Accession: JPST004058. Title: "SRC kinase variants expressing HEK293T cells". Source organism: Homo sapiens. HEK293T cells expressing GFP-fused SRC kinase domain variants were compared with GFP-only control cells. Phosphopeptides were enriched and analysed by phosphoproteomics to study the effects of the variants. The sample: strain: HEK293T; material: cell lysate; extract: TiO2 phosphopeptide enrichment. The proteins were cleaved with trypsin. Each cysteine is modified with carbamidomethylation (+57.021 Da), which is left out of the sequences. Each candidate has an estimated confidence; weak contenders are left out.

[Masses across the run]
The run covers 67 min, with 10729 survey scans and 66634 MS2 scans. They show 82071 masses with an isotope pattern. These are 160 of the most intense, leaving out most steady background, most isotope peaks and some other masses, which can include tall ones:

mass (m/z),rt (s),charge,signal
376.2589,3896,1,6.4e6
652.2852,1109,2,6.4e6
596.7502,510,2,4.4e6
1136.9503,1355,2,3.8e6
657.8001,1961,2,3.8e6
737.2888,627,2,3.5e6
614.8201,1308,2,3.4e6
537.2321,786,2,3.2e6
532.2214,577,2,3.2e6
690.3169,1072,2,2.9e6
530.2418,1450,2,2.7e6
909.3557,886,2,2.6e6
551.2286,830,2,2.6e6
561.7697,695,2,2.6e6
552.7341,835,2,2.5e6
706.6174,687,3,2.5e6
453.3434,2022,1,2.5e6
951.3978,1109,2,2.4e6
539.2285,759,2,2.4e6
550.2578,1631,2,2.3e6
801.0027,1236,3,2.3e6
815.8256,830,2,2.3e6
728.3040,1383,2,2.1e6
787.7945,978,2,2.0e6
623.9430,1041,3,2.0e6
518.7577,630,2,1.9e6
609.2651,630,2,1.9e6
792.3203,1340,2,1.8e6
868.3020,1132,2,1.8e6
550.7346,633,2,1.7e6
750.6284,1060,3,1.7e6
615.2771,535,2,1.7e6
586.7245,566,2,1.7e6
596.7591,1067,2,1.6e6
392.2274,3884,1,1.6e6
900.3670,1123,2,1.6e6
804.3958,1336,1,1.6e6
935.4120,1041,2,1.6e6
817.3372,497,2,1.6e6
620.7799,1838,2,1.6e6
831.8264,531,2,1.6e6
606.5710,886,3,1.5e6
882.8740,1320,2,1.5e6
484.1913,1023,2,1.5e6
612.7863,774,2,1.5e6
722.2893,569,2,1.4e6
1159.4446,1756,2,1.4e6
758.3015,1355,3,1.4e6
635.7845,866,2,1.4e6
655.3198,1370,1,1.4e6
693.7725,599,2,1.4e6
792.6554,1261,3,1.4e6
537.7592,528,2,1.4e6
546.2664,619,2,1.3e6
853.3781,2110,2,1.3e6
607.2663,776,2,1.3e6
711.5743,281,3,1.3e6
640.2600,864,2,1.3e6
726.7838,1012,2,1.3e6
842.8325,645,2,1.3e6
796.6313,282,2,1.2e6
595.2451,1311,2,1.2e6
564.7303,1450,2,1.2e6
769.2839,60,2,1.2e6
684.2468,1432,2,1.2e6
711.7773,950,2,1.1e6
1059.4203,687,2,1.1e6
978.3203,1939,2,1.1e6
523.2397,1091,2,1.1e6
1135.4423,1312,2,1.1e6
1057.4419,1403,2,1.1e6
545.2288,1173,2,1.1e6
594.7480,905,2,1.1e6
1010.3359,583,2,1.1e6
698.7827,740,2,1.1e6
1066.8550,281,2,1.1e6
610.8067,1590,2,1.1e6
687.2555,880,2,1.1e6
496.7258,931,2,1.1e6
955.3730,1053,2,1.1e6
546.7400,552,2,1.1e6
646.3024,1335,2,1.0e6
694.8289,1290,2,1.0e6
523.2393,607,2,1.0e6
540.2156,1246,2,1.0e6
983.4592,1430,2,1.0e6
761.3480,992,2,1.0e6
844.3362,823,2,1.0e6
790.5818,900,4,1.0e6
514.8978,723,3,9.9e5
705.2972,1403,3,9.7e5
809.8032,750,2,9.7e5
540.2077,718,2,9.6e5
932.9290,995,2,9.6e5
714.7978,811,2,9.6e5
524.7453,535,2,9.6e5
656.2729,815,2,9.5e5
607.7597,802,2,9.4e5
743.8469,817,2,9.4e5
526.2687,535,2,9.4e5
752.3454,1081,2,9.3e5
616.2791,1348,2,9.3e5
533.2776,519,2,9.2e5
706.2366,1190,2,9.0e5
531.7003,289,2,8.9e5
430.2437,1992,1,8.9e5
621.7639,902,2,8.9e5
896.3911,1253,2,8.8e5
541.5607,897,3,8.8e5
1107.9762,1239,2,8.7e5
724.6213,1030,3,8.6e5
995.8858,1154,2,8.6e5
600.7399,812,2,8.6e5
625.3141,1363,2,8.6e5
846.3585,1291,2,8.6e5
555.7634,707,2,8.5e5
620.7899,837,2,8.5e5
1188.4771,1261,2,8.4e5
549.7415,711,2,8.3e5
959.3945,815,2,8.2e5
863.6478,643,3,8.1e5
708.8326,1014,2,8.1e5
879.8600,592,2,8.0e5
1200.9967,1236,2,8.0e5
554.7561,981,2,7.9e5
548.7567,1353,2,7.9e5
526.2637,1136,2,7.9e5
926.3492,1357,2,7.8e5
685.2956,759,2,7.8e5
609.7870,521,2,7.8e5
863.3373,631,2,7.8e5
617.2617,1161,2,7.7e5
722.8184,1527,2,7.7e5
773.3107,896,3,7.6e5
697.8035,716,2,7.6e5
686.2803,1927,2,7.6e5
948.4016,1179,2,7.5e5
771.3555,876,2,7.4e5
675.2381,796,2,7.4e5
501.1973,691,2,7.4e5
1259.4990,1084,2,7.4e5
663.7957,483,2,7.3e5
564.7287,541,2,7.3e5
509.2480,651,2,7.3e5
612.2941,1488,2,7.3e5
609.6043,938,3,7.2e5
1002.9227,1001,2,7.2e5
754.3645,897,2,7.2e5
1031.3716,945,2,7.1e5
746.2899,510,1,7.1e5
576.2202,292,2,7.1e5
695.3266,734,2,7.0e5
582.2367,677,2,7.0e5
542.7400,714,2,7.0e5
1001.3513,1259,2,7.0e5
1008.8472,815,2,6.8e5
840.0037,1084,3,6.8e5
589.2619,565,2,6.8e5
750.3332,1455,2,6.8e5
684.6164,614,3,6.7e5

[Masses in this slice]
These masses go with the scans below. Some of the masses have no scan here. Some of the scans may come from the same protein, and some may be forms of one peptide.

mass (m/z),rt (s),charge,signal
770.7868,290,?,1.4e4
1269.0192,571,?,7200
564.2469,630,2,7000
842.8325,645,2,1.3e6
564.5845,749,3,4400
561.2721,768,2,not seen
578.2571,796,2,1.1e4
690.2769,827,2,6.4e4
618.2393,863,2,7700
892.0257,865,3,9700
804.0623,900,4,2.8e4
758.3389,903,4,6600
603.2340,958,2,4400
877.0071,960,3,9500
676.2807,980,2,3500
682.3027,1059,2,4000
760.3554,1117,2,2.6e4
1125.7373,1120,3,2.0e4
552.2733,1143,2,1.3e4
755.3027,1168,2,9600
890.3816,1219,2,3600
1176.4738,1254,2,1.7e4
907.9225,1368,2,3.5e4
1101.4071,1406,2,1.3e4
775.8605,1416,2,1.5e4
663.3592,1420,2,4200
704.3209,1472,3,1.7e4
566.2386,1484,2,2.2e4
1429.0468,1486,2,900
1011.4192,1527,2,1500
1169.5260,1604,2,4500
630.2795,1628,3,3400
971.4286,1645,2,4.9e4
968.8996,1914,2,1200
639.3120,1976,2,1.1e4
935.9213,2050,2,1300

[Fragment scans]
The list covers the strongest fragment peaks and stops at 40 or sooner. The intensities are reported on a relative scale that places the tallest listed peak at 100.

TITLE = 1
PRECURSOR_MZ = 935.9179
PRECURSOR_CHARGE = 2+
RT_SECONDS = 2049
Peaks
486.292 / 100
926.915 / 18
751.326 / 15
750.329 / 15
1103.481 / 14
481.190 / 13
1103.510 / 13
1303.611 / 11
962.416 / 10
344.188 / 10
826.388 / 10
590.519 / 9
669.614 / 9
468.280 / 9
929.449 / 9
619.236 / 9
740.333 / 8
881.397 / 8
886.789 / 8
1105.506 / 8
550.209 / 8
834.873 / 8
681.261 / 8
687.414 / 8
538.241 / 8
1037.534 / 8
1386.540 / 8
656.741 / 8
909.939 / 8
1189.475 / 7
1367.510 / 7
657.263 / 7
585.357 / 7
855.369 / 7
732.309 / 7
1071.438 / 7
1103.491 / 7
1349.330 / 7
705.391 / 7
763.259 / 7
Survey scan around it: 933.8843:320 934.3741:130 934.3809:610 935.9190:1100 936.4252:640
Best hit: TTYDSSLSSY[Phospho]TVPLEK
ID confidence: probable, 85%
Alternatives: TTYDSSLSS[Phospho]YTVPLEK (outside chance, 10%)
Protein: Ataxin-2-like protein (ATXN2L, Q8WWM7)
Peak labels under the best match:
y4 486.292
y5 585.357
y7 929.449
y9 1103.510
y11 1303.611
y14²⁺ 834.873
b4 481.190
b8 855.369
y4-H2O 468.280
b5-H2O 550.209
b7-H2O 750.329
prec-H2O²⁺ 926.915

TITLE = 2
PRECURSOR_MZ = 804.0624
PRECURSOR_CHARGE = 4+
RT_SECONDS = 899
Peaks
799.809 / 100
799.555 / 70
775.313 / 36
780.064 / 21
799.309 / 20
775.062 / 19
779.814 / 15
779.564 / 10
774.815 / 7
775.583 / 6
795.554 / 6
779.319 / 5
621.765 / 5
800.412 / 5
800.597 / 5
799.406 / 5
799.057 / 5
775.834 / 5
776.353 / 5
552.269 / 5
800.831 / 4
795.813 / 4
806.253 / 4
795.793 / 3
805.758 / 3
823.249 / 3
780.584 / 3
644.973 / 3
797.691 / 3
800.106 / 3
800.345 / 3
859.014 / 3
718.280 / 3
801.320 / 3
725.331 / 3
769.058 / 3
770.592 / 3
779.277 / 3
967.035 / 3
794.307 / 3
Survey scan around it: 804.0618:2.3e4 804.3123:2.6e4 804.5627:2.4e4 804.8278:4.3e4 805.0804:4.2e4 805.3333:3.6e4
Best hit: unassigned

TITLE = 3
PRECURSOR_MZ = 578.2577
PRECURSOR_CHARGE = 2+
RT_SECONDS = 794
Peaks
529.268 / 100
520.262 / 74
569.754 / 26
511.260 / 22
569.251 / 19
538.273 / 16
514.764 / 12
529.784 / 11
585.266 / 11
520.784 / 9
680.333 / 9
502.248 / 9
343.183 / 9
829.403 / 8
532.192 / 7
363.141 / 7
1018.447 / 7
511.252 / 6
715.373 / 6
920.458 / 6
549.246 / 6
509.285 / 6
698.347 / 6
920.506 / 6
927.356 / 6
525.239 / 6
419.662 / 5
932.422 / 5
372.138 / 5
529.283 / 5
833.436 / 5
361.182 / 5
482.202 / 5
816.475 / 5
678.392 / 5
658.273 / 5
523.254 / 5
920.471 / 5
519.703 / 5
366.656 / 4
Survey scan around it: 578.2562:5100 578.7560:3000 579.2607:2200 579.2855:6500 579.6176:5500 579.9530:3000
Best hit: HSSSVSLSS[Phospho]GK
ID confidence: uncertain, 55%
Alternatives: HSSSVSLS[Phospho]SGK (uncertain, 40%)
Protein: SLAIN motif-containing protein 1 (SLAIN1, Q8ND83)
Peak labels under the best match:
y6 658.273
y10 1018.447
b6 585.266
b7 698.347
y9-H3PO4 833.436
y10-H3PO4 920.471
b7-H2O 680.333
prec-H3PO4²⁺ 529.268
prec-H2O²⁺ 569.251
prec-H2O²⁺ isotope 569.754

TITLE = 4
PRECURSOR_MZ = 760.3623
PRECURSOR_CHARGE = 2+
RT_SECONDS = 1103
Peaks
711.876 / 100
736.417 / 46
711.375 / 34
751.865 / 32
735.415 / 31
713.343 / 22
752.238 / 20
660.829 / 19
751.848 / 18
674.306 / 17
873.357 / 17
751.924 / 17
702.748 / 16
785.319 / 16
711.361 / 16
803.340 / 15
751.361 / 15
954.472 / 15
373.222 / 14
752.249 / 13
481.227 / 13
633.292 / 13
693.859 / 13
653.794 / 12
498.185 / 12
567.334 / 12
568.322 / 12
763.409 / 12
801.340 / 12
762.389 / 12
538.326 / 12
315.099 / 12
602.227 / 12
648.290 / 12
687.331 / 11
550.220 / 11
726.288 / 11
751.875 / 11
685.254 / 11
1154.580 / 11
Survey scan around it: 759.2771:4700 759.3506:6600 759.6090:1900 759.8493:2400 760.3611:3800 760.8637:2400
Best hit: KASESTT[Phospho]PAPPTPR
ID confidence: outside chance, 20%
Alternatives: KASES[Phospho]TTPAPPTPR (outside chance, 15%); KAS[Phospho]ESTTPAPPTPR (outside chance, 5%); something else (uncertain, 60%)
Protein: MICAL-like protein 1 (MICALL1, Q8N3F8), if the peptide is right
Peak labels under the best match:
y3 373.222
y5 567.334
y7 735.415
b7 785.319
b7-H3PO4 687.331
prec-H3PO4²⁺ 711.375
prec-H2O²⁺ 751.361
prec-NH3²⁺ 751.848

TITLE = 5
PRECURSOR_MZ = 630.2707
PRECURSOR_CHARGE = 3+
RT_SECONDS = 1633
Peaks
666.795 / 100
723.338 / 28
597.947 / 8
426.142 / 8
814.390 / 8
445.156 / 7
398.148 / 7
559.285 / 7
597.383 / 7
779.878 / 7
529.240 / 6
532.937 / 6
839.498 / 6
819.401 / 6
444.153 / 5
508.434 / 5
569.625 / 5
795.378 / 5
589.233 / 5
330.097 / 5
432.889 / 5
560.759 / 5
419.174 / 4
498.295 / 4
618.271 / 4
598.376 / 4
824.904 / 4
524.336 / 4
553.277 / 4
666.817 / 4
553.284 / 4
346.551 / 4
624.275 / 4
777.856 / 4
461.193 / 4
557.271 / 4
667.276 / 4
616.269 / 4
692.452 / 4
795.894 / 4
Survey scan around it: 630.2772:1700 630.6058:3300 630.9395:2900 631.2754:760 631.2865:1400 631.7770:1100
Best hit: Y[Phospho]SLIPDEEEEKEEAK
ID confidence: probable, 90%
Protein: Zinc finger CCHC domain-containing protein 17 (ZCCHC17, Q9NP64)
Peak labels:
y9²⁺ 560.759
y10²⁺ 618.271
y11²⁺ 666.795
y12²⁺ 723.338
y13²⁺ 779.878
b3 444.153
y14-H2O²⁺ 814.390
b3-H2O 426.142
prec-H2O³⁺ 624.275

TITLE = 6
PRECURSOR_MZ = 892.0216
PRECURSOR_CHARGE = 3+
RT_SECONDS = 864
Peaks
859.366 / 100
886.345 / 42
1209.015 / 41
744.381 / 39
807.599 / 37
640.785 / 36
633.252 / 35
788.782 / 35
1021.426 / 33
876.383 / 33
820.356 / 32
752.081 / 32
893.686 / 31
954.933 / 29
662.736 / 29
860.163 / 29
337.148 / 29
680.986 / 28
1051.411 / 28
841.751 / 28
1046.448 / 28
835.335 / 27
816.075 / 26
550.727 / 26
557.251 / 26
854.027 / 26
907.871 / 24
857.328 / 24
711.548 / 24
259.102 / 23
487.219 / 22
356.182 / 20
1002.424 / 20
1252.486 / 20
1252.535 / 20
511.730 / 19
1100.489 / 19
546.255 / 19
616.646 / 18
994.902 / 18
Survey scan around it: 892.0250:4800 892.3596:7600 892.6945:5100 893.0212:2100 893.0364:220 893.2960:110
Best hit: NGSLDS[Phospho]PGKQDTEEDEEEDEKDK
ID confidence: uncertain, 55%
Alternatives: NGSLDSPGKQDT[Phospho]EEDEEEDEKDK (outside chance, 5%); something else (uncertain, 40%)
Protein: Nuclear migration protein nudC (NUDC, Q9Y266), if the peptide is right
Peak labels under the best match:
y8 1021.426
y10²⁺ 633.252
b3 259.102
b5 487.219
y17-NH3²⁺ 1002.424
b10-H2O 1046.448
prec-H3PO4³⁺ 859.366
prec-NH3³⁺ 886.345

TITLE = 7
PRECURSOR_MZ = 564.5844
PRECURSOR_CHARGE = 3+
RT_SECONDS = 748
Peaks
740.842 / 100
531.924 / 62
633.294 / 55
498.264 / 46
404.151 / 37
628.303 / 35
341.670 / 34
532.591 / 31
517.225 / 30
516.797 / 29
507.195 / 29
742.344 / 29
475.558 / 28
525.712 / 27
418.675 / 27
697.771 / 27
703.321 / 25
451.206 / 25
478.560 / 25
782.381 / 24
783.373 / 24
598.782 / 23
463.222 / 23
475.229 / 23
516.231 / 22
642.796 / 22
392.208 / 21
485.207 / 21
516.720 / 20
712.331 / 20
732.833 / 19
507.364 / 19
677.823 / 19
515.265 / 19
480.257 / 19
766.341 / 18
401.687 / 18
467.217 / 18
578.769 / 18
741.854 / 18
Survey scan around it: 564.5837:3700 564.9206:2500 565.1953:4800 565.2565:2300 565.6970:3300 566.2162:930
Best hit: LGSAS[Phospho]SSHGSIQESHK
ID confidence: outside chance, 30%
Alternatives: LGS[Phospho]ASSSHGSIQESHK (outside chance, 15%); LGSASS[Phospho]SHGSIQESHK (outside chance, 15%); LGSASSSHGS[Phospho]IQESHK (outside chance, 15%); something else (outside chance, 25%)
Protein: Calcium/calmodulin-dependent protein kinase type IV (CAMK4, Q16566), if the peptide is right
Peak labels under the best match:
y5 628.303
y11²⁺ 598.782
b8²⁺ 404.151
y12-H3PO4²⁺ 633.294
y14-H3PO4²⁺ 712.331
y15-H3PO4²⁺ 740.842
b9-H3PO4 766.341
prec-H3PO4³⁺ 531.924

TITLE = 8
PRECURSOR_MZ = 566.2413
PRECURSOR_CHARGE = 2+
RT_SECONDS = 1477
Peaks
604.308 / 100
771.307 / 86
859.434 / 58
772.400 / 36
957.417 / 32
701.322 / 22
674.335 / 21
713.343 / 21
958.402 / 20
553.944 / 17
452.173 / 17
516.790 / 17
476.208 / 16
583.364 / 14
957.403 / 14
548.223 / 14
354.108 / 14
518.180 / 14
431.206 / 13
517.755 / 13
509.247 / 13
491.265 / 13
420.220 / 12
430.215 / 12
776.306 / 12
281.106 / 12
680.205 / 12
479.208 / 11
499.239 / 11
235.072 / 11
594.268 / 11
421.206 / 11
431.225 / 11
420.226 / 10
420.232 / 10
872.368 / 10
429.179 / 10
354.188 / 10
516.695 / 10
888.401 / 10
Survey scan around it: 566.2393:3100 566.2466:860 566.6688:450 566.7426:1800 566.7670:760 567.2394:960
Best hit: SSSVS[Phospho]PSSWK
ID confidence: secure, 99%
Protein: Chromosome alignment-maintaining phosphoprotein 1 (CHAMP1, Q96JM3)
Peak labels:
y3 420.226
y5 604.308
y6 771.307
y8 957.403
y8²⁺ 479.208
y7-H3PO4 772.400
y8-H3PO4 859.434
y8-H3PO4²⁺ 430.215
SVS[Phospho] internal 354.108

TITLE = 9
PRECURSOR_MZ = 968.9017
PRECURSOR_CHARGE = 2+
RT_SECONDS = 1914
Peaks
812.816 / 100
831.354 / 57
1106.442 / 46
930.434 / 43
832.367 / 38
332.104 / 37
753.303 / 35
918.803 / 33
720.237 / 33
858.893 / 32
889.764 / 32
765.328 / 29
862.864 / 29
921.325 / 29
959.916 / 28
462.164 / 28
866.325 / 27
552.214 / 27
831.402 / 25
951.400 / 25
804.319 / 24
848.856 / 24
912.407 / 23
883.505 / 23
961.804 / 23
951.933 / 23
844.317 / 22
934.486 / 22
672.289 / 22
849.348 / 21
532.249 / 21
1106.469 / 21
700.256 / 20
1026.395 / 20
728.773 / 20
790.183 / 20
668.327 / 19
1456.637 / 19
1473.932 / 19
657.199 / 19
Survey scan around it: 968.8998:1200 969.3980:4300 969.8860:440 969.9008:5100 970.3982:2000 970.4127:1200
Best hit: GY[Phospho]SDEIYVVPDDSQNR
ID confidence: outside chance, 25%
Alternatives: GYS[Phospho]DEIYVVPDDSQNR (outside chance, 25%); GYSDEIY[Phospho]VVPDDSQNR (outside chance, 10%); something else (uncertain, 40%)
Protein: Rho GTPase-activating protein 5 (ARHGAP5, Q13017), if the peptide is right
Peak labels under the best match:
y7 831.354
y8 930.434
b9 1106.442
y8-H2O 912.407
prec-H2O²⁺ 959.916

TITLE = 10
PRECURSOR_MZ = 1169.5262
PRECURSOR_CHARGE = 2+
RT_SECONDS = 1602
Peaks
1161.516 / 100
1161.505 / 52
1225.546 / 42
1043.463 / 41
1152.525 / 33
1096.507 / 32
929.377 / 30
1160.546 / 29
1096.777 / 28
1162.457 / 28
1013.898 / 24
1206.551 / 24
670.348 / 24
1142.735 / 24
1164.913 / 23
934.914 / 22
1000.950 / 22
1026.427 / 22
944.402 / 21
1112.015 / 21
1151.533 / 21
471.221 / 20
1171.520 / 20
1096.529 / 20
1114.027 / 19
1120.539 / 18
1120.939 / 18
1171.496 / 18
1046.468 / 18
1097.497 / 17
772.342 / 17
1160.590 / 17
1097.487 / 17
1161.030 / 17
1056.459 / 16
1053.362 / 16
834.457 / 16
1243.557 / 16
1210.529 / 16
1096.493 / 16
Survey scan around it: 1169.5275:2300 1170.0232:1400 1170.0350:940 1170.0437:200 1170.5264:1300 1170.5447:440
Best hit: QVENGGTEEVAQPS[Phospho]PTASLESK
ID confidence: outside chance, 20%
Alternatives: QVENGGTEEVAQPSPTASLES[Phospho]K (outside chance, 20%); QVENGGTEEVAQPSPTAS[Phospho]LESK (outside chance, 15%); QVENGGTEEVAQPSPT[Phospho]ASLESK (outside chance, 5%); something else (uncertain, 40%)
Protein: MICAL-like protein 1 (MICALL1, Q8N3F8), if the peptide is right
Peak labels under the best match:
y10 1096.493
b4 471.221
b9 944.402
b10 1043.463
y11-H2O 1206.551
b10-NH3 1026.427
b11-NH3 1097.487
b12-NH3 1225.546
prec-H3PO4²⁺ 1120.539
prec-NH3²⁺ 1161.030

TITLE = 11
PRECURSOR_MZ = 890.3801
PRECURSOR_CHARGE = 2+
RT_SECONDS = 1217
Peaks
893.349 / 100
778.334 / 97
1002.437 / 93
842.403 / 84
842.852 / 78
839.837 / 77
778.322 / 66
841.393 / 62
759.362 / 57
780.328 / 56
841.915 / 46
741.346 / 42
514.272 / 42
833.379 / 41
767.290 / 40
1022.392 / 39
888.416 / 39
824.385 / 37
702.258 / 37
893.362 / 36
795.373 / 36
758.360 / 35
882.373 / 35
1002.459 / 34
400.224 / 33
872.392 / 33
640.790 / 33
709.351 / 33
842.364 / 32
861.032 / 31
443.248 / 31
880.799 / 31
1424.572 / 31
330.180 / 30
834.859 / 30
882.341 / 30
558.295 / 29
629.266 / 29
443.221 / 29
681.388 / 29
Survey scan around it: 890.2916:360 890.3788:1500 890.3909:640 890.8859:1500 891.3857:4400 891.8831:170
Best hit: LNQSDSIEDPNS[Phospho]PAGR
ID confidence: probable, 90%
Protein: Protein Hook homolog 3 (HOOK3, Q86VS8)
Peak labels:
y4 400.224
y7 778.322
y8 893.349
y9 1022.392
y13 1424.572
b4 443.221
b7 758.360
b9 1002.437
y8-H3PO4 795.373
b7-NH3 741.346
prec-H3PO4²⁺ 841.393

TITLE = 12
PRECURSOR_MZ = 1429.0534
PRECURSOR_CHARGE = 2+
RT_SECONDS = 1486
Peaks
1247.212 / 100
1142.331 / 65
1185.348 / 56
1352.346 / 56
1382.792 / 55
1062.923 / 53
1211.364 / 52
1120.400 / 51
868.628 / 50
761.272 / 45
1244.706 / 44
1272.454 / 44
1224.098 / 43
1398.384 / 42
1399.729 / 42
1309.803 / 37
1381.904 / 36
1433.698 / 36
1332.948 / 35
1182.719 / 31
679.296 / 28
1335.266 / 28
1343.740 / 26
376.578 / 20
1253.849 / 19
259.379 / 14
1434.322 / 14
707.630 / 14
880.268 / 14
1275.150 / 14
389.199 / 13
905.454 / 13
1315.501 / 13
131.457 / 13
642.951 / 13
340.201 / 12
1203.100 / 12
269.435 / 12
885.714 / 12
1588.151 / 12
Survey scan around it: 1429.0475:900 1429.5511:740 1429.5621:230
Best hit: DTSENADGQSDENKDDY[Phospho]TIPDEYR
ID confidence: uncertain, 55%
Alternatives: something else (uncertain, 45%)
Protein: Matrin-3 (MATR3, P43243), if the peptide is right
Peak labels:
y5 679.296
y17²⁺ 1062.923
b11 1120.400

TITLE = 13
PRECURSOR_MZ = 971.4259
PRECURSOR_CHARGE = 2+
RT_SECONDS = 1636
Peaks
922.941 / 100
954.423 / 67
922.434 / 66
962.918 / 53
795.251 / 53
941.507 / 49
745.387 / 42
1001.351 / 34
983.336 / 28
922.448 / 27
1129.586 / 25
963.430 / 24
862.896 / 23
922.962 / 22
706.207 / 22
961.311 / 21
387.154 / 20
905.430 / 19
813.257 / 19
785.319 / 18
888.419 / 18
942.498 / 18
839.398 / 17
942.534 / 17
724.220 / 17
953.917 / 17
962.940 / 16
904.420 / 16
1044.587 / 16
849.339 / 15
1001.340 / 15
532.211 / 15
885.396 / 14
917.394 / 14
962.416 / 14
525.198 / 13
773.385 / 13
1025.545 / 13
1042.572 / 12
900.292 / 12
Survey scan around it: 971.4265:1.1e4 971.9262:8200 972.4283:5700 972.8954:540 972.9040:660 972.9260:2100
Best hit: SPSDSS[Phospho]TASTPVAEQIER
ID confidence: outside chance, 25%
Alternatives: SPSDSST[Phospho]ASTPVAEQIER (outside chance, 20%); S[Phospho]PSDSSTASTPVAEQIER (outside chance, 20%); SPSDS[Phospho]STASTPVAEQIER (outside chance, 20%); something else (outside chance, 15%)
Protein: Drebrin (DBN1, Q16643)
Peak labels under the best match:
y6 745.387
y8 941.507
y9 1042.572
y10 1129.586
b4 387.154
b8 813.257
b9 900.292
b10 1001.351
y9-NH3 1025.545
b7-H2O 724.220
b8-H2O 795.251
b10-H2O 983.336
prec-H3PO4²⁺ 922.434
prec-H2O²⁺ 962.416
prec-NH3²⁺ 962.918
prec-H3PO4²⁺ isotope 922.941

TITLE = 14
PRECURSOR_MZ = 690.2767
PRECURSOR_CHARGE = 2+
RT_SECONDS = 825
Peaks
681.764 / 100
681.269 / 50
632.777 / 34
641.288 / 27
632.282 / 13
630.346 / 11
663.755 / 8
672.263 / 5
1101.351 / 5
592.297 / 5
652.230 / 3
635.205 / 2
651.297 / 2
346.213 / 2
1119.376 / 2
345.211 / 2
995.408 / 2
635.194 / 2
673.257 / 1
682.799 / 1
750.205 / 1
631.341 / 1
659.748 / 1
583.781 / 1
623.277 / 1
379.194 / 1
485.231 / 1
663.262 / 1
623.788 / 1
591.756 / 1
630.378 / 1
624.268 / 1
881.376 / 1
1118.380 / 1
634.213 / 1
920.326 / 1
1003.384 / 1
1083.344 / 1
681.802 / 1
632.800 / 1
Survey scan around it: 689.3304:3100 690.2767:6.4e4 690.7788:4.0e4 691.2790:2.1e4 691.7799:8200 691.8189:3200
Best hit: QRS[Phospho]MS[Phospho]PTSTPK
ID confidence: probable, 90%
Protein: Pre-mRNA cleavage complex 2 protein Pcf11 (PCF11, O94913)
Peak labels:
y3 345.211
y6 630.346
b5 750.205
b4-H3PO4 485.231
b5-H3PO4 652.230
b9-H2O 1118.380
b9-NH3 1119.376
prec-H3PO4²⁺ 641.288
prec-H2O²⁺ 681.269
prec-NH3²⁺ 681.764

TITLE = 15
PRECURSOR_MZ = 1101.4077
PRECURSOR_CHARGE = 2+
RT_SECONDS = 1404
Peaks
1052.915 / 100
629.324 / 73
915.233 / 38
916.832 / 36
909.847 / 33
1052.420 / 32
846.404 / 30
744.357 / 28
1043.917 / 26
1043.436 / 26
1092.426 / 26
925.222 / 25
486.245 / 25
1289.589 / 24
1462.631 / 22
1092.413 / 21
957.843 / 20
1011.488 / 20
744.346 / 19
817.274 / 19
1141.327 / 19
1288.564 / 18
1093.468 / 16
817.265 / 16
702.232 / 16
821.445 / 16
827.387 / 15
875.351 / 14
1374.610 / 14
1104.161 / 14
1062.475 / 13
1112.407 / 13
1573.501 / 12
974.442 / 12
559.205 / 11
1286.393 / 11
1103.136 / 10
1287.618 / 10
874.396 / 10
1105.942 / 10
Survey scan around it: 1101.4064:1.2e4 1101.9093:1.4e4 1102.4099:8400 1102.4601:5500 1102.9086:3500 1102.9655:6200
Best hit: TWDDDS[Phospho]DPESETDPDAQAK
ID confidence: favoured, 75%
Alternatives: T[Phospho]WDDDSDPESETDPDAQAK (outside chance, 5%); TWDDDSDPES[Phospho]ETDPDAQAK (outside chance, 5%)
Protein: F-box/WD repeat-containing protein 9 (FBXW9, Q5XUX1)
Peak labels under the best match:
y6 629.324
y7 744.357
y9 974.442
y17²⁺ 957.843
b7 915.233
b9 1141.327
b13 1573.501
y8-H2O 827.387
b6-H3PO4 702.232
b7-H3PO4 817.265
prec-H3PO4²⁺ 1052.420
prec-H2O²⁺ 1092.413

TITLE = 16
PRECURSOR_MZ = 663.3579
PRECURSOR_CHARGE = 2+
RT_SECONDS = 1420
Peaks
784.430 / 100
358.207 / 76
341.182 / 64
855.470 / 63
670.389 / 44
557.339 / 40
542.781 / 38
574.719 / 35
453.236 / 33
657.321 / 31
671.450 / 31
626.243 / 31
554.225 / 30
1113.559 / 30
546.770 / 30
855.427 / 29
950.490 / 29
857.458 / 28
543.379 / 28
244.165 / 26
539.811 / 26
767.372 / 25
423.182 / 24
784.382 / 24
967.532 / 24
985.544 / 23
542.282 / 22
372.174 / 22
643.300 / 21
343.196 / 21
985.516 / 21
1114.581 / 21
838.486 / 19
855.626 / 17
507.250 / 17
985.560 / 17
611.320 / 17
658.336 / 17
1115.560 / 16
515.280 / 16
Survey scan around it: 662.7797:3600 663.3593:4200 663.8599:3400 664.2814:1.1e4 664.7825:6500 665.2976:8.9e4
Best hit: VLEEANQAINPK
ID confidence: secure, 99%
Protein: Probable ATP-dependent RNA helicase DDX17 (DDX17, Q92841)
Peak labels:
y2 244.165
y3 358.207
y6 670.389
y7 784.430
y8 855.470
y10 1113.559
b5 542.282
b7 784.382
b8 855.427
y3-NH3 341.182
b4-H2O 453.236
b9-H2O 950.490
LEE internal 372.174

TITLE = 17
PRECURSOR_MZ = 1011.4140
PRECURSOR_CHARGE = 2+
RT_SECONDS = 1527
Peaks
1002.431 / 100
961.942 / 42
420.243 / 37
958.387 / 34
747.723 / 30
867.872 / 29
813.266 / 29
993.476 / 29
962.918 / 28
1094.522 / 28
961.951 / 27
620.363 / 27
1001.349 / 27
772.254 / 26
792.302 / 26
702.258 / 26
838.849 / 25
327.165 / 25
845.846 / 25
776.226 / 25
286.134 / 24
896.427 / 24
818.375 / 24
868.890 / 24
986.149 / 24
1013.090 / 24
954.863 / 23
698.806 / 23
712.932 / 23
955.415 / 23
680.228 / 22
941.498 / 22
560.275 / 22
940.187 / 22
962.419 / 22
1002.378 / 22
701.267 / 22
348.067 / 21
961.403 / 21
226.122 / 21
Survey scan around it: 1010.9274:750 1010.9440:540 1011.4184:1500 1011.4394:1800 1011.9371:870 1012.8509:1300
Best hit: S[Phospho]PSDSSTAST[Phospho]PVAEQIER
ID confidence: outside chance, 30%
Alternatives: S[Phospho]PSDSSTAS[Phospho]TPVAEQIER (outside chance, 15%); something else (uncertain, 55%)
Protein: Drebrin (DBN1, Q16643), if the peptide is right
Peak labels under the best match:
y8 941.498
b8 813.266
prec-H3PO4²⁺ 962.419
prec-H3PO4²⁺ isotope 962.918

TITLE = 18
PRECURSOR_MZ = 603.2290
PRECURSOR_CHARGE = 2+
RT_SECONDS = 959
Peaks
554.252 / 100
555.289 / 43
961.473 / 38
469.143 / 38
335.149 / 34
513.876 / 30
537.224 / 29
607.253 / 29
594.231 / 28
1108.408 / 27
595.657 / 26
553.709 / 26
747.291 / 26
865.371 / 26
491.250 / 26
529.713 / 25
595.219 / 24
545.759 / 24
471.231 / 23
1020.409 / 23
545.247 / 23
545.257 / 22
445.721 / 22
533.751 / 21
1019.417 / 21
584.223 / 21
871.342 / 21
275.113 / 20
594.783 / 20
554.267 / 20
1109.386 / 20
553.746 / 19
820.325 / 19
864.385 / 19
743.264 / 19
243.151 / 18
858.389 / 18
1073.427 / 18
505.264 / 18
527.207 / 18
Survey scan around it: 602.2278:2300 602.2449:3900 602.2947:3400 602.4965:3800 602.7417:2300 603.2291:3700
Best hit: PY[Phospho]QCIECR
ID confidence: uncertain, 60%
Alternatives: something else (uncertain, 40%)
Peak labels:
y2 335.149
y6 865.371
y7 1108.408
b3 469.143
prec-H2O²⁺ 594.231

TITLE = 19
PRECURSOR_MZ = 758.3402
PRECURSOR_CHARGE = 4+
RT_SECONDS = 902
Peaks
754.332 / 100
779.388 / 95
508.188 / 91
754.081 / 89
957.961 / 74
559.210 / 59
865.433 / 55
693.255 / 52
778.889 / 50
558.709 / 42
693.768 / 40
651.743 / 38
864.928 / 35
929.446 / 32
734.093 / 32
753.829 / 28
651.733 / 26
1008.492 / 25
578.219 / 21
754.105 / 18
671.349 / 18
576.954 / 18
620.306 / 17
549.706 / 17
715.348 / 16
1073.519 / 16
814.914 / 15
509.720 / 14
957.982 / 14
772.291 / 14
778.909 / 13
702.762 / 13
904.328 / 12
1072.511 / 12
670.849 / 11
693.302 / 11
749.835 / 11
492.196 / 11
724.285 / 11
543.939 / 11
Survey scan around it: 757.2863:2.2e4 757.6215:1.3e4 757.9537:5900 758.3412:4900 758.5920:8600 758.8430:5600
Best hit: S[Phospho]HSHTQEQTGETASEEQRPGGPSANVTK
ID confidence: uncertain, 40%
Alternatives: SHS[Phospho]HTQEQTGETASEEQRPGGPSANVTK (outside chance, 35%); SHSHT[Phospho]QEQTGETASEEQRPGGPSANVTK (outside chance, 15%)
Protein: RNA polymerase II-associated protein 1 (RPAP1, Q9BWH6)
Peak labels under the best match:
y13²⁺ 670.849
y15²⁺ 778.889
y17²⁺ 864.928
y17³⁺ 576.954
y18²⁺ 929.446
y19²⁺ 957.961
y20²⁺ 1008.492
y21²⁺ 1072.511
y21³⁺ 715.348
b8²⁺ 508.188
b9²⁺ 558.709
b11²⁺ 651.743
b13³⁺ 492.196
b9-H3PO4²⁺ 509.720
b9-H2O²⁺ 549.706
b10-H2O²⁺ 578.219
b12-H2O²⁺ 693.255
b14-H2O²⁺ 772.291
prec-H2O⁴⁺ 753.829
prec-NH3⁴⁺ 754.081
b9²⁺ isotope 559.210
y13²⁺ isotope 671.349
prec-NH3⁴⁺ isotope 754.332
y17²⁺ isotope 865.433

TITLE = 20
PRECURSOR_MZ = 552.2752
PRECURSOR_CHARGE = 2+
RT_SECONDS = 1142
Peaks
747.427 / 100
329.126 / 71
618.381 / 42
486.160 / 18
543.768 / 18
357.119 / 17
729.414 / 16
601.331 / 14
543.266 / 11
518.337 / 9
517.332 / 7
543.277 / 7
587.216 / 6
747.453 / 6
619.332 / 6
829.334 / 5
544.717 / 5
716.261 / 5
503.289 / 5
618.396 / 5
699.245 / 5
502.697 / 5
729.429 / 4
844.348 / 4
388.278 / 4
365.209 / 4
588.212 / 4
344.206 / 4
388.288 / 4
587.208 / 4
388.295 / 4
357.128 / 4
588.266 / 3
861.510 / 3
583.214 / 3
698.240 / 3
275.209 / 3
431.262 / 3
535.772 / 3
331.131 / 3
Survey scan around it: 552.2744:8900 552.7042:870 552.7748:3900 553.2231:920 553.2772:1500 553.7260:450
Best hit: Y[Phospho]IETELKK
ID confidence: secure, 99%
Protein: Splicing factor C9orf78 (C9orf78, Q9NZ63)
Peak labels:
y2 275.209
y3 388.288
y4 517.332
y5 618.381
y6 747.427
b2 357.119
b3 486.160
b4 587.208
b5 716.261
b6 829.334
y6-H2O 729.414
y6-H2O²⁺ 365.209
b5-H2O 698.240
a2 329.126
prec-H3PO4²⁺ 503.289
prec-H2O²⁺ 543.266
prec-NH3²⁺ 543.768

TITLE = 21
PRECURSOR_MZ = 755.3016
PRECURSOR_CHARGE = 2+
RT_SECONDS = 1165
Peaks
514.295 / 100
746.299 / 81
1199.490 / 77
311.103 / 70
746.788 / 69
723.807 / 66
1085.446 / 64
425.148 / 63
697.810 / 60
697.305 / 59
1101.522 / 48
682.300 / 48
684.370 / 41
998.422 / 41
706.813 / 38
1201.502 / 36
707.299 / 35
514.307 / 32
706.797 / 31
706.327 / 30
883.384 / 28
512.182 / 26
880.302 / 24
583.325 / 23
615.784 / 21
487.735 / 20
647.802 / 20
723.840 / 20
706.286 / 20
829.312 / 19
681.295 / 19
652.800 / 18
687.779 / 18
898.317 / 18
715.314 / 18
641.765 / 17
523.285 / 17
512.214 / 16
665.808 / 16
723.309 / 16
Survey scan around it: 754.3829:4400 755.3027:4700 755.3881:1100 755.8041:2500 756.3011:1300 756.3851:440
Best hit: YM[Oxidation]NSDTTS[Phospho]PELR
ID confidence: secure, 99%
Protein: Paired amphipathic helix protein Sin3a (SIN3A, Q96ST3)
Peak labels:
y4 514.295
y5 681.295
y7 883.384
y8 998.422
y9 1085.446
y10 1199.490
b2 311.103
b3 425.148
b4 512.182
b7 829.312
y5-H3PO4 583.325
y6-H3PO4 684.370
y10-H3PO4 1101.522
b8-H3PO4 898.317
prec-H2O²⁺ 746.299
prec-NH3²⁺ 746.788

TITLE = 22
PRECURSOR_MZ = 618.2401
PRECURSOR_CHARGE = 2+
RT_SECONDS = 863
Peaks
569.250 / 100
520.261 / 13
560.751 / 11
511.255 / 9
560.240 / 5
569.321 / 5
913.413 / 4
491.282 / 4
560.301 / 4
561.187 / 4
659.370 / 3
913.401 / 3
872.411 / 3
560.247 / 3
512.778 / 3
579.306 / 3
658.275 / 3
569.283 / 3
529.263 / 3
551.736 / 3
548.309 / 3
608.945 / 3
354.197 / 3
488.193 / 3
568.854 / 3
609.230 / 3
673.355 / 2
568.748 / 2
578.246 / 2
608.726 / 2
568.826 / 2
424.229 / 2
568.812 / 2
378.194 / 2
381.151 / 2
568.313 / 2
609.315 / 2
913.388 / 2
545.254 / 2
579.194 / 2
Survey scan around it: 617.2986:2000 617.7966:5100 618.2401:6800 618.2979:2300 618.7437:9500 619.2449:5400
Best hit: HSSS[Phospho]VS[Phospho]LSSGK
ID confidence: uncertain, 40%
Alternatives: HSS[Phospho]SVS[Phospho]LSSGK (outside chance, 35%); HS[Phospho]SSVS[Phospho]LSSGK (outside chance, 20%)
Protein: SLAIN motif-containing protein 1 (SLAIN1, Q8ND83)
Peak labels under the best match:
y4 378.194
y5 491.282
y6 658.275
y6-H3PO4 560.301
y7-H3PO4 659.370
y9-H3PO4 913.401
b4-H3PO4 381.151
prec-H3PO4²⁺ 569.250
prec-H2O²⁺ 609.230

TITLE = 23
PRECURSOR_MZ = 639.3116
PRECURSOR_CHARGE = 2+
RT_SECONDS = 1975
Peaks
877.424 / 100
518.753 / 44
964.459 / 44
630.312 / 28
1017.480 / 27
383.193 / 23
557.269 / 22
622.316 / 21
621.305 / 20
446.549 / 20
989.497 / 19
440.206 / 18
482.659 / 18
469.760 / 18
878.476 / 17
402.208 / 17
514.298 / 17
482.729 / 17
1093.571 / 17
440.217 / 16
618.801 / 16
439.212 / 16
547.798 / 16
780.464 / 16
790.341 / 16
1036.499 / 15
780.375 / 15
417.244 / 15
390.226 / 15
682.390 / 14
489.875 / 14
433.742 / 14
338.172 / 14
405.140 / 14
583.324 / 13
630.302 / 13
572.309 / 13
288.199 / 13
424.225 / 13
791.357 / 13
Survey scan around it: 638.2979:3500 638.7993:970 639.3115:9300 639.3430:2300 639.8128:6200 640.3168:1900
Best hit: ELASPVS[Phospho]PELR
ID confidence: secure, 99%
Protein: E3 ubiquitin-protein ligase UBR4 (UBR4, Q5T4S7)
Peak labels:
y2 288.199
y3 417.244
y4 514.298
y6 780.375
y7 877.424
y7²⁺ 439.212
y8 964.459
y8²⁺ 482.729
y5-H3PO4 583.324
y6-H3PO4 682.390
y7-H3PO4²⁺ 390.226
y8-H3PO4²⁺ 433.742
y9-H2O 1017.480
b4-H2O 383.193
prec-H2O²⁺ 630.302

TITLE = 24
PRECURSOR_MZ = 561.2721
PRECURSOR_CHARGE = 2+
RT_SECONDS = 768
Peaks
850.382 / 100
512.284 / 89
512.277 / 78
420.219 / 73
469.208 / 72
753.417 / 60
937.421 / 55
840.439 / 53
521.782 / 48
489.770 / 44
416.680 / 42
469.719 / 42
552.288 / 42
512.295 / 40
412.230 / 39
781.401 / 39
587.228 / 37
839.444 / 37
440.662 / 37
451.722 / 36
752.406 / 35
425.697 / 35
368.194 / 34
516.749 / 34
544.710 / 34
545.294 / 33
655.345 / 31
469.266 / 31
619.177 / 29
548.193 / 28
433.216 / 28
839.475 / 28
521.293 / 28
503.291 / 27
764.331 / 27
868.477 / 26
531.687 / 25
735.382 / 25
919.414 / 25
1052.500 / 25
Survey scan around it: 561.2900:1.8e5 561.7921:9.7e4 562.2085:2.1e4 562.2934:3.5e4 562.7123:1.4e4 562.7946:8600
Best hit: ALSPGRES[Phospho]PK
ID confidence: probable, 90%
Protein: T-box transcription factor TBX2 (TBX2, Q13207)
Peak labels:
y7 850.382
y7²⁺ 425.697
y8 937.421
y8²⁺ 469.208
y6-H3PO4 655.345
y7-H3PO4 752.406
y8-H3PO4 839.444
y8-H2O 919.414
y8-H3PO4²⁺ 420.219
y9-H2O²⁺ 516.749
prec-H3PO4²⁺ 512.284

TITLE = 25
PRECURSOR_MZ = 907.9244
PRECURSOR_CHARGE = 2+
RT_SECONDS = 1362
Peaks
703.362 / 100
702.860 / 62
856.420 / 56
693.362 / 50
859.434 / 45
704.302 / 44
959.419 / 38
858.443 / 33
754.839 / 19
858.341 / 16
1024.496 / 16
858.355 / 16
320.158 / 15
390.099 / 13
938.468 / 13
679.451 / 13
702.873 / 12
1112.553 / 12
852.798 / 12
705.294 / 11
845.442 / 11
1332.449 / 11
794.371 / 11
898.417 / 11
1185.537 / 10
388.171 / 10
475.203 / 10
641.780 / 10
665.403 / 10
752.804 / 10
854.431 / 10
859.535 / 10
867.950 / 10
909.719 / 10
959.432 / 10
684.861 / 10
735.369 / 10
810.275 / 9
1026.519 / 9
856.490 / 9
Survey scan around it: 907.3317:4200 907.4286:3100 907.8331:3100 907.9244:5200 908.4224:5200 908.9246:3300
Best hit: TQT[Phospho]PPVSPAPQPTEER
ID confidence: uncertain, 45%
Alternatives: T[Phospho]QTPPVSPAPQPTEER (uncertain, 45%)
Protein: Src substrate cortactin (CTTN, Q14247)
Peak labels under the best match:
y7 856.420
y9 1024.496
y13²⁺ 702.860
b6 704.302
b9 959.419
b7-H3PO4 693.362
y13²⁺ isotope 703.362

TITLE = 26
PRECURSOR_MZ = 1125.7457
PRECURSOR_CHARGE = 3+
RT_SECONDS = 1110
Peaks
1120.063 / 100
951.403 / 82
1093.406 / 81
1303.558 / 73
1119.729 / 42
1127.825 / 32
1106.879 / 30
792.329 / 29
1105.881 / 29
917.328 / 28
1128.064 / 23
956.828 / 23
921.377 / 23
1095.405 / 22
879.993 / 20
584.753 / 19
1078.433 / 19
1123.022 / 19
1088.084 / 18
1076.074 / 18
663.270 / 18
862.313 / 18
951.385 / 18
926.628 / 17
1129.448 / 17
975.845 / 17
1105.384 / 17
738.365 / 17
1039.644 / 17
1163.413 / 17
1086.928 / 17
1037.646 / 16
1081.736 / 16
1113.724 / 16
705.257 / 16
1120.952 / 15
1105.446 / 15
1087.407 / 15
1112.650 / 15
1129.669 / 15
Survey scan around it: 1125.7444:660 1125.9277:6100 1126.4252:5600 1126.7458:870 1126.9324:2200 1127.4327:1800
Best hit: EPEM[Oxidation]PGPREES[Phospho]EEEEDEDDEEEEEEEK
ID confidence: probable, 90%
Protein: Protein DEK (DEK, P35659)
Peak labels:
y5 663.270
y6 792.329
y7 921.377
y11²⁺ 705.257
b10²⁺ 584.753
b18²⁺ 1105.881
b19²⁺ 1163.413
b15-H2O²⁺ 917.328
prec-H2O³⁺ 1119.729
prec-NH3³⁺ 1120.063

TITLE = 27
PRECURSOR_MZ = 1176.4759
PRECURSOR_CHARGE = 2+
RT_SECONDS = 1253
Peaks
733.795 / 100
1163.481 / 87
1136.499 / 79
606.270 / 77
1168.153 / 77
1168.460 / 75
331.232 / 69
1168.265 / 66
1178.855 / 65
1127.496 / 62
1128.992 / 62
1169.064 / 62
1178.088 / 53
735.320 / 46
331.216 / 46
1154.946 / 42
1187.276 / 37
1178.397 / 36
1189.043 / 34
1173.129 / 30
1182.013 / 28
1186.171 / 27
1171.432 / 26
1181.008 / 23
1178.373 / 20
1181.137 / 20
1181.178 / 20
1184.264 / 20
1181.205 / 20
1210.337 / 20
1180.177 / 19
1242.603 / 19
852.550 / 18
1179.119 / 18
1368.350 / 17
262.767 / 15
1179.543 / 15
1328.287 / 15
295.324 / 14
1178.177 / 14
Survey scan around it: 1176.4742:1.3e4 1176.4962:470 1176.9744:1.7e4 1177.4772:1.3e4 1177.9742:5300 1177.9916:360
Best hit: TTSSANNPNLMY[Phospho]QDECDRR
ID confidence: outside chance, 25%
Alternatives: T[Phospho]TSSANNPNLMYQDECDRR (outside chance, 15%); TTSS[Phospho]ANNPNLMYQDECDRR (outside chance, 10%); TTS[Phospho]SANNPNLMYQDECDRR (outside chance, 5%); something else (uncertain, 45%)
Protein: Probable ATP-dependent RNA helicase DDX17 (DDX17, Q92841), if the peptide is right
Peak labels under the best match:
y2 331.216
y4 606.270
y5 735.320
prec-H3PO4²⁺ 1127.496

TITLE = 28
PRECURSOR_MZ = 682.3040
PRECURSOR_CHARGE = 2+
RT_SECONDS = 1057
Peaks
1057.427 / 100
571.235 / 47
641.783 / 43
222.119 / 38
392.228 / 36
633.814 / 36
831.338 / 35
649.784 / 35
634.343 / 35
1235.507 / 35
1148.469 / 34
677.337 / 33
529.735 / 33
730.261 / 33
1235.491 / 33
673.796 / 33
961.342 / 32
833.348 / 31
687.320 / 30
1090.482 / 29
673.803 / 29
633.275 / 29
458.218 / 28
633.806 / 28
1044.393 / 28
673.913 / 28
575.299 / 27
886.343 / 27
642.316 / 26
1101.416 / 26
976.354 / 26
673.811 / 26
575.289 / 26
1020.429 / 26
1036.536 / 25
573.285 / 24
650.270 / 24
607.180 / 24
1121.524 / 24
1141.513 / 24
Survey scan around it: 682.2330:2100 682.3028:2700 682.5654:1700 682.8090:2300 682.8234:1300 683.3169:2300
Best hit: KSEEVY[Phospho]CLQK
ID confidence: probable, 90%
Protein: Coiled-coil domain-containing protein 18 (CCDC18, Q5T9S5)
Peak labels:
y8 1148.469
y9 1235.507
b5 573.285
b7 976.354
prec-NH3²⁺ 673.796

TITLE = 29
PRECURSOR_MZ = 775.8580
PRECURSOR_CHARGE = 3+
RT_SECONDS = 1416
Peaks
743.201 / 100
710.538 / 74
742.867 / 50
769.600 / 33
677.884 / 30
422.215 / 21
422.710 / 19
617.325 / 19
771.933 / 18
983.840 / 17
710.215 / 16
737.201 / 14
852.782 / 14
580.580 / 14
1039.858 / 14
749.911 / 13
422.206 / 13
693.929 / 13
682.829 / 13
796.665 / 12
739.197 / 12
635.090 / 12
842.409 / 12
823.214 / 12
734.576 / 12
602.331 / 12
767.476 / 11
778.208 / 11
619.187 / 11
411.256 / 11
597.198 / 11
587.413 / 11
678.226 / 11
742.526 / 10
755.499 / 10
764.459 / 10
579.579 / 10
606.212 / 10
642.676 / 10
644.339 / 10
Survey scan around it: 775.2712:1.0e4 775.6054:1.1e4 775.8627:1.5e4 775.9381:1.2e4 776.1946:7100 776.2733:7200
Best hit: unknown

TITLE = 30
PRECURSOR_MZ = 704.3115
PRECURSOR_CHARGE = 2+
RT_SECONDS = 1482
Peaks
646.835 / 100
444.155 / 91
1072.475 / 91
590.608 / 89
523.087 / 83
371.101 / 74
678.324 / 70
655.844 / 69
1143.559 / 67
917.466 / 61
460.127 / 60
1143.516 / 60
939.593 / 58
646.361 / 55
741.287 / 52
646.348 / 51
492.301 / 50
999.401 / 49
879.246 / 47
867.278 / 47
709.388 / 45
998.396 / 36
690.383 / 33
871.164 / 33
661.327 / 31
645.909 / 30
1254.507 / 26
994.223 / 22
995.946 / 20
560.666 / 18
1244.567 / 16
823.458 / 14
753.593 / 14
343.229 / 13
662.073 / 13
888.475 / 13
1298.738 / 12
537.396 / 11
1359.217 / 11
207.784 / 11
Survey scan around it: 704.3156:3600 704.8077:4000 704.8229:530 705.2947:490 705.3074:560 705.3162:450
Best hit: YTAGSAS[Phospho]PTPTFK
ID confidence: favoured, 75%
Alternatives: YTAGS[Phospho]ASPTPTFK (outside chance, 15%)
Protein: Bridge-like lipid transfer protein family member 1 (BLTP1, Q2LD37)
Peak labels under the best match:
y6 690.383
y10 1072.475
y11 1143.516
y12 1244.567
y9-H3PO4 917.466

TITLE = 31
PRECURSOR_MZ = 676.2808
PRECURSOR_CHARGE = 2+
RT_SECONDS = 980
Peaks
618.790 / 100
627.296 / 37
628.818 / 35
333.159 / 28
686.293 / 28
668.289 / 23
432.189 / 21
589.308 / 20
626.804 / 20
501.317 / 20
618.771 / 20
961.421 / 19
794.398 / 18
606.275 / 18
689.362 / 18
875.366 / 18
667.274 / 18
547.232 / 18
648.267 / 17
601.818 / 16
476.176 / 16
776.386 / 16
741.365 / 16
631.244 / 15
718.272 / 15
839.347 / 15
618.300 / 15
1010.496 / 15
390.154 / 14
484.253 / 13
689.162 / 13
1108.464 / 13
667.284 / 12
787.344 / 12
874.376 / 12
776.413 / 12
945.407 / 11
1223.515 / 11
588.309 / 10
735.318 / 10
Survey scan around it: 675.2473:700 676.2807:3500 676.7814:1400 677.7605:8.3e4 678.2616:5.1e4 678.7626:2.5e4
Best hit: QDYASTSAS[Phospho]VSR
ID confidence: uncertain, 45%
Alternatives: QDYASTSASVS[Phospho]R (uncertain, 40%); QDYASTS[Phospho]ASVSR (outside chance, 15%)
Protein: SLAIN motif-containing protein 1 (SLAIN1, Q8ND83)
Peak labels under the best match:
y6 686.293
y7 787.344
y8 874.376
y9 945.407
y10 1108.464
y11 1223.515
y6-H3PO4 588.309
y6-H2O 668.289
y7-H3PO4 689.362
y8-H3PO4 776.386
y10-H3PO4 1010.496
b6-H2O 648.267
prec-H3PO4²⁺ 627.296
prec-H2O²⁺ 667.274

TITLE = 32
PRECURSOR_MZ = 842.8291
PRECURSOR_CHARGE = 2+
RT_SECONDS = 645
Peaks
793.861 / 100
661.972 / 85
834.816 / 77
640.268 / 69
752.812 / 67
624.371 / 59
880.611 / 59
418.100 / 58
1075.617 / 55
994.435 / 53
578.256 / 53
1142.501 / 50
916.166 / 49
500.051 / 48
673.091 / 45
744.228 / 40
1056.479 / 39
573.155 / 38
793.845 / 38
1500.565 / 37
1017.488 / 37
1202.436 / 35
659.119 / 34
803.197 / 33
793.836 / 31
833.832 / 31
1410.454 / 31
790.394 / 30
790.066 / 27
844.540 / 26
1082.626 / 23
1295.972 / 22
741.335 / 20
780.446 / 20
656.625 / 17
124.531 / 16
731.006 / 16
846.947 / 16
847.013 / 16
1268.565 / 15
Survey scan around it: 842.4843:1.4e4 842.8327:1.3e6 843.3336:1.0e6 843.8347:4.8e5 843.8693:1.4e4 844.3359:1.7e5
Best hit: S[Phospho]Y[Phospho]SPDGKESPSDKK
ID confidence: outside chance, 30%
Alternatives: S[Phospho]YS[Phospho]PDGKESPSDKK (outside chance, 20%); something else (uncertain, 50%)
Protein: Matrin-3 (MATR3, P43243), if the peptide is right
Peak labels under the best match:
y7 790.394
b12 1410.454
prec-H3PO4²⁺ 793.836
prec-H2O²⁺ 833.832

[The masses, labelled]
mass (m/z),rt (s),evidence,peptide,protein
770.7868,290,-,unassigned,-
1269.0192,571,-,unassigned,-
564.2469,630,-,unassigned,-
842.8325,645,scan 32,S[Phospho]Y[Phospho]SPDGKESPSDKK (only a guess),"MATR3, if the peptide is right"
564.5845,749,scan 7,LGSAS[Phospho]SSHGSIQESHK (only a guess),"CAMK4, if the peptide is right"
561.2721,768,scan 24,ALSPGRES[Phospho]PK,TBX2
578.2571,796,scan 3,HSSSVSLSS[Phospho]GK (site uncertain),SLAIN1
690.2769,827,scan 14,QRS[Phospho]MS[Phospho]PTSTPK,PCF11
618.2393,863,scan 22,HSSS[Phospho]VS[Phospho]LSSGK (site uncertain),SLAIN1
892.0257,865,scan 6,NGSLDS[Phospho]PGKQDTEEDEEEDEKDK (uncertain),"NUDC, if the peptide is right"
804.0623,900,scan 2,unassigned,-
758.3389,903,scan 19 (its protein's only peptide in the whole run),S[Phospho]HSHTQEQTGETASEEQRPGGPSANVTK (site uncertain),RPAP1 (rests on one peptide)
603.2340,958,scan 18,PY[Phospho]QCIECR (uncertain),-
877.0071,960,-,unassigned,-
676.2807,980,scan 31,QDYASTSAS[Phospho]VSR (site uncertain),SLAIN1
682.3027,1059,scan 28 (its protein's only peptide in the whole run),KSEEVY[Phospho]CLQK,CCDC18 (rests on one peptide)
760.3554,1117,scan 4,KASESTT[Phospho]PAPPTPR (only a guess),"MICALL1, if the peptide is right"
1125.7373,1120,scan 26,EPEM[Oxidation]PGPREES[Phospho]EEEEDEDDEEEEEEEK,DEK
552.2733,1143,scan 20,Y[Phospho]IETELKK,C9orf78
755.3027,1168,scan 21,YM[Oxidation]NSDTTS[Phospho]PELR,SIN3A
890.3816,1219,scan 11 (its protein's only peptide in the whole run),LNQSDSIEDPNS[Phospho]PAGR,HOOK3 (rests on one peptide)
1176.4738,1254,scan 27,TTSSANNPNLMY[Phospho]QDECDRR (only a guess),"DDX17, if the peptide is right"
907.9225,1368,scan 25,TQT[Phospho]PPVSPAPQPTEER (site uncertain),CTTN
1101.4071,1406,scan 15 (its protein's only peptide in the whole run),TWDDDS[Phospho]DPESETDPDAQAK (site uncertain),FBXW9 (rests on one peptide)
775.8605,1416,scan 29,unassigned,-
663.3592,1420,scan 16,VLEEANQAINPK,DDX17
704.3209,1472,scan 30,YTAGSAS[Phospho]PTPTFK (site uncertain),BLTP1
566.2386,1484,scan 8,SSSVS[Phospho]PSSWK,CHAMP1
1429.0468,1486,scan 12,DTSENADGQSDENKDDY[Phospho]TIPDEYR (uncertain),"MATR3, if the peptide is right"
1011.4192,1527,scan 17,S[Phospho]PSDSSTAST[Phospho]PVAEQIER (only a guess),"DBN1, if the peptide is right"
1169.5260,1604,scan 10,QVENGGTEEVAQPS[Phospho]PTASLESK (only a guess),"MICALL1, if the peptide is right"
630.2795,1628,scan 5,Y[Phospho]SLIPDEEEEKEEAK,ZCCHC17
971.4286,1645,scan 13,SPSDSS[Phospho]TASTPVAEQIER (site uncertain),DBN1
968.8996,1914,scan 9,GY[Phospho]SDEIYVVPDDSQNR (only a guess),"ARHGAP5, if the peptide is right"
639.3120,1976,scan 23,ELASPVS[Phospho]PELR,UBR4
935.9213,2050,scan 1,TTYDSSLSSY[Phospho]TVPLEK (site uncertain),ATXN2L

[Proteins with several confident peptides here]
- Scans 3, 22 and 31: 2 peptides of SLAIN motif-containing protein 1 (SLAIN1, Q8ND83). These scans cover residues 287-309 of its 568 residues.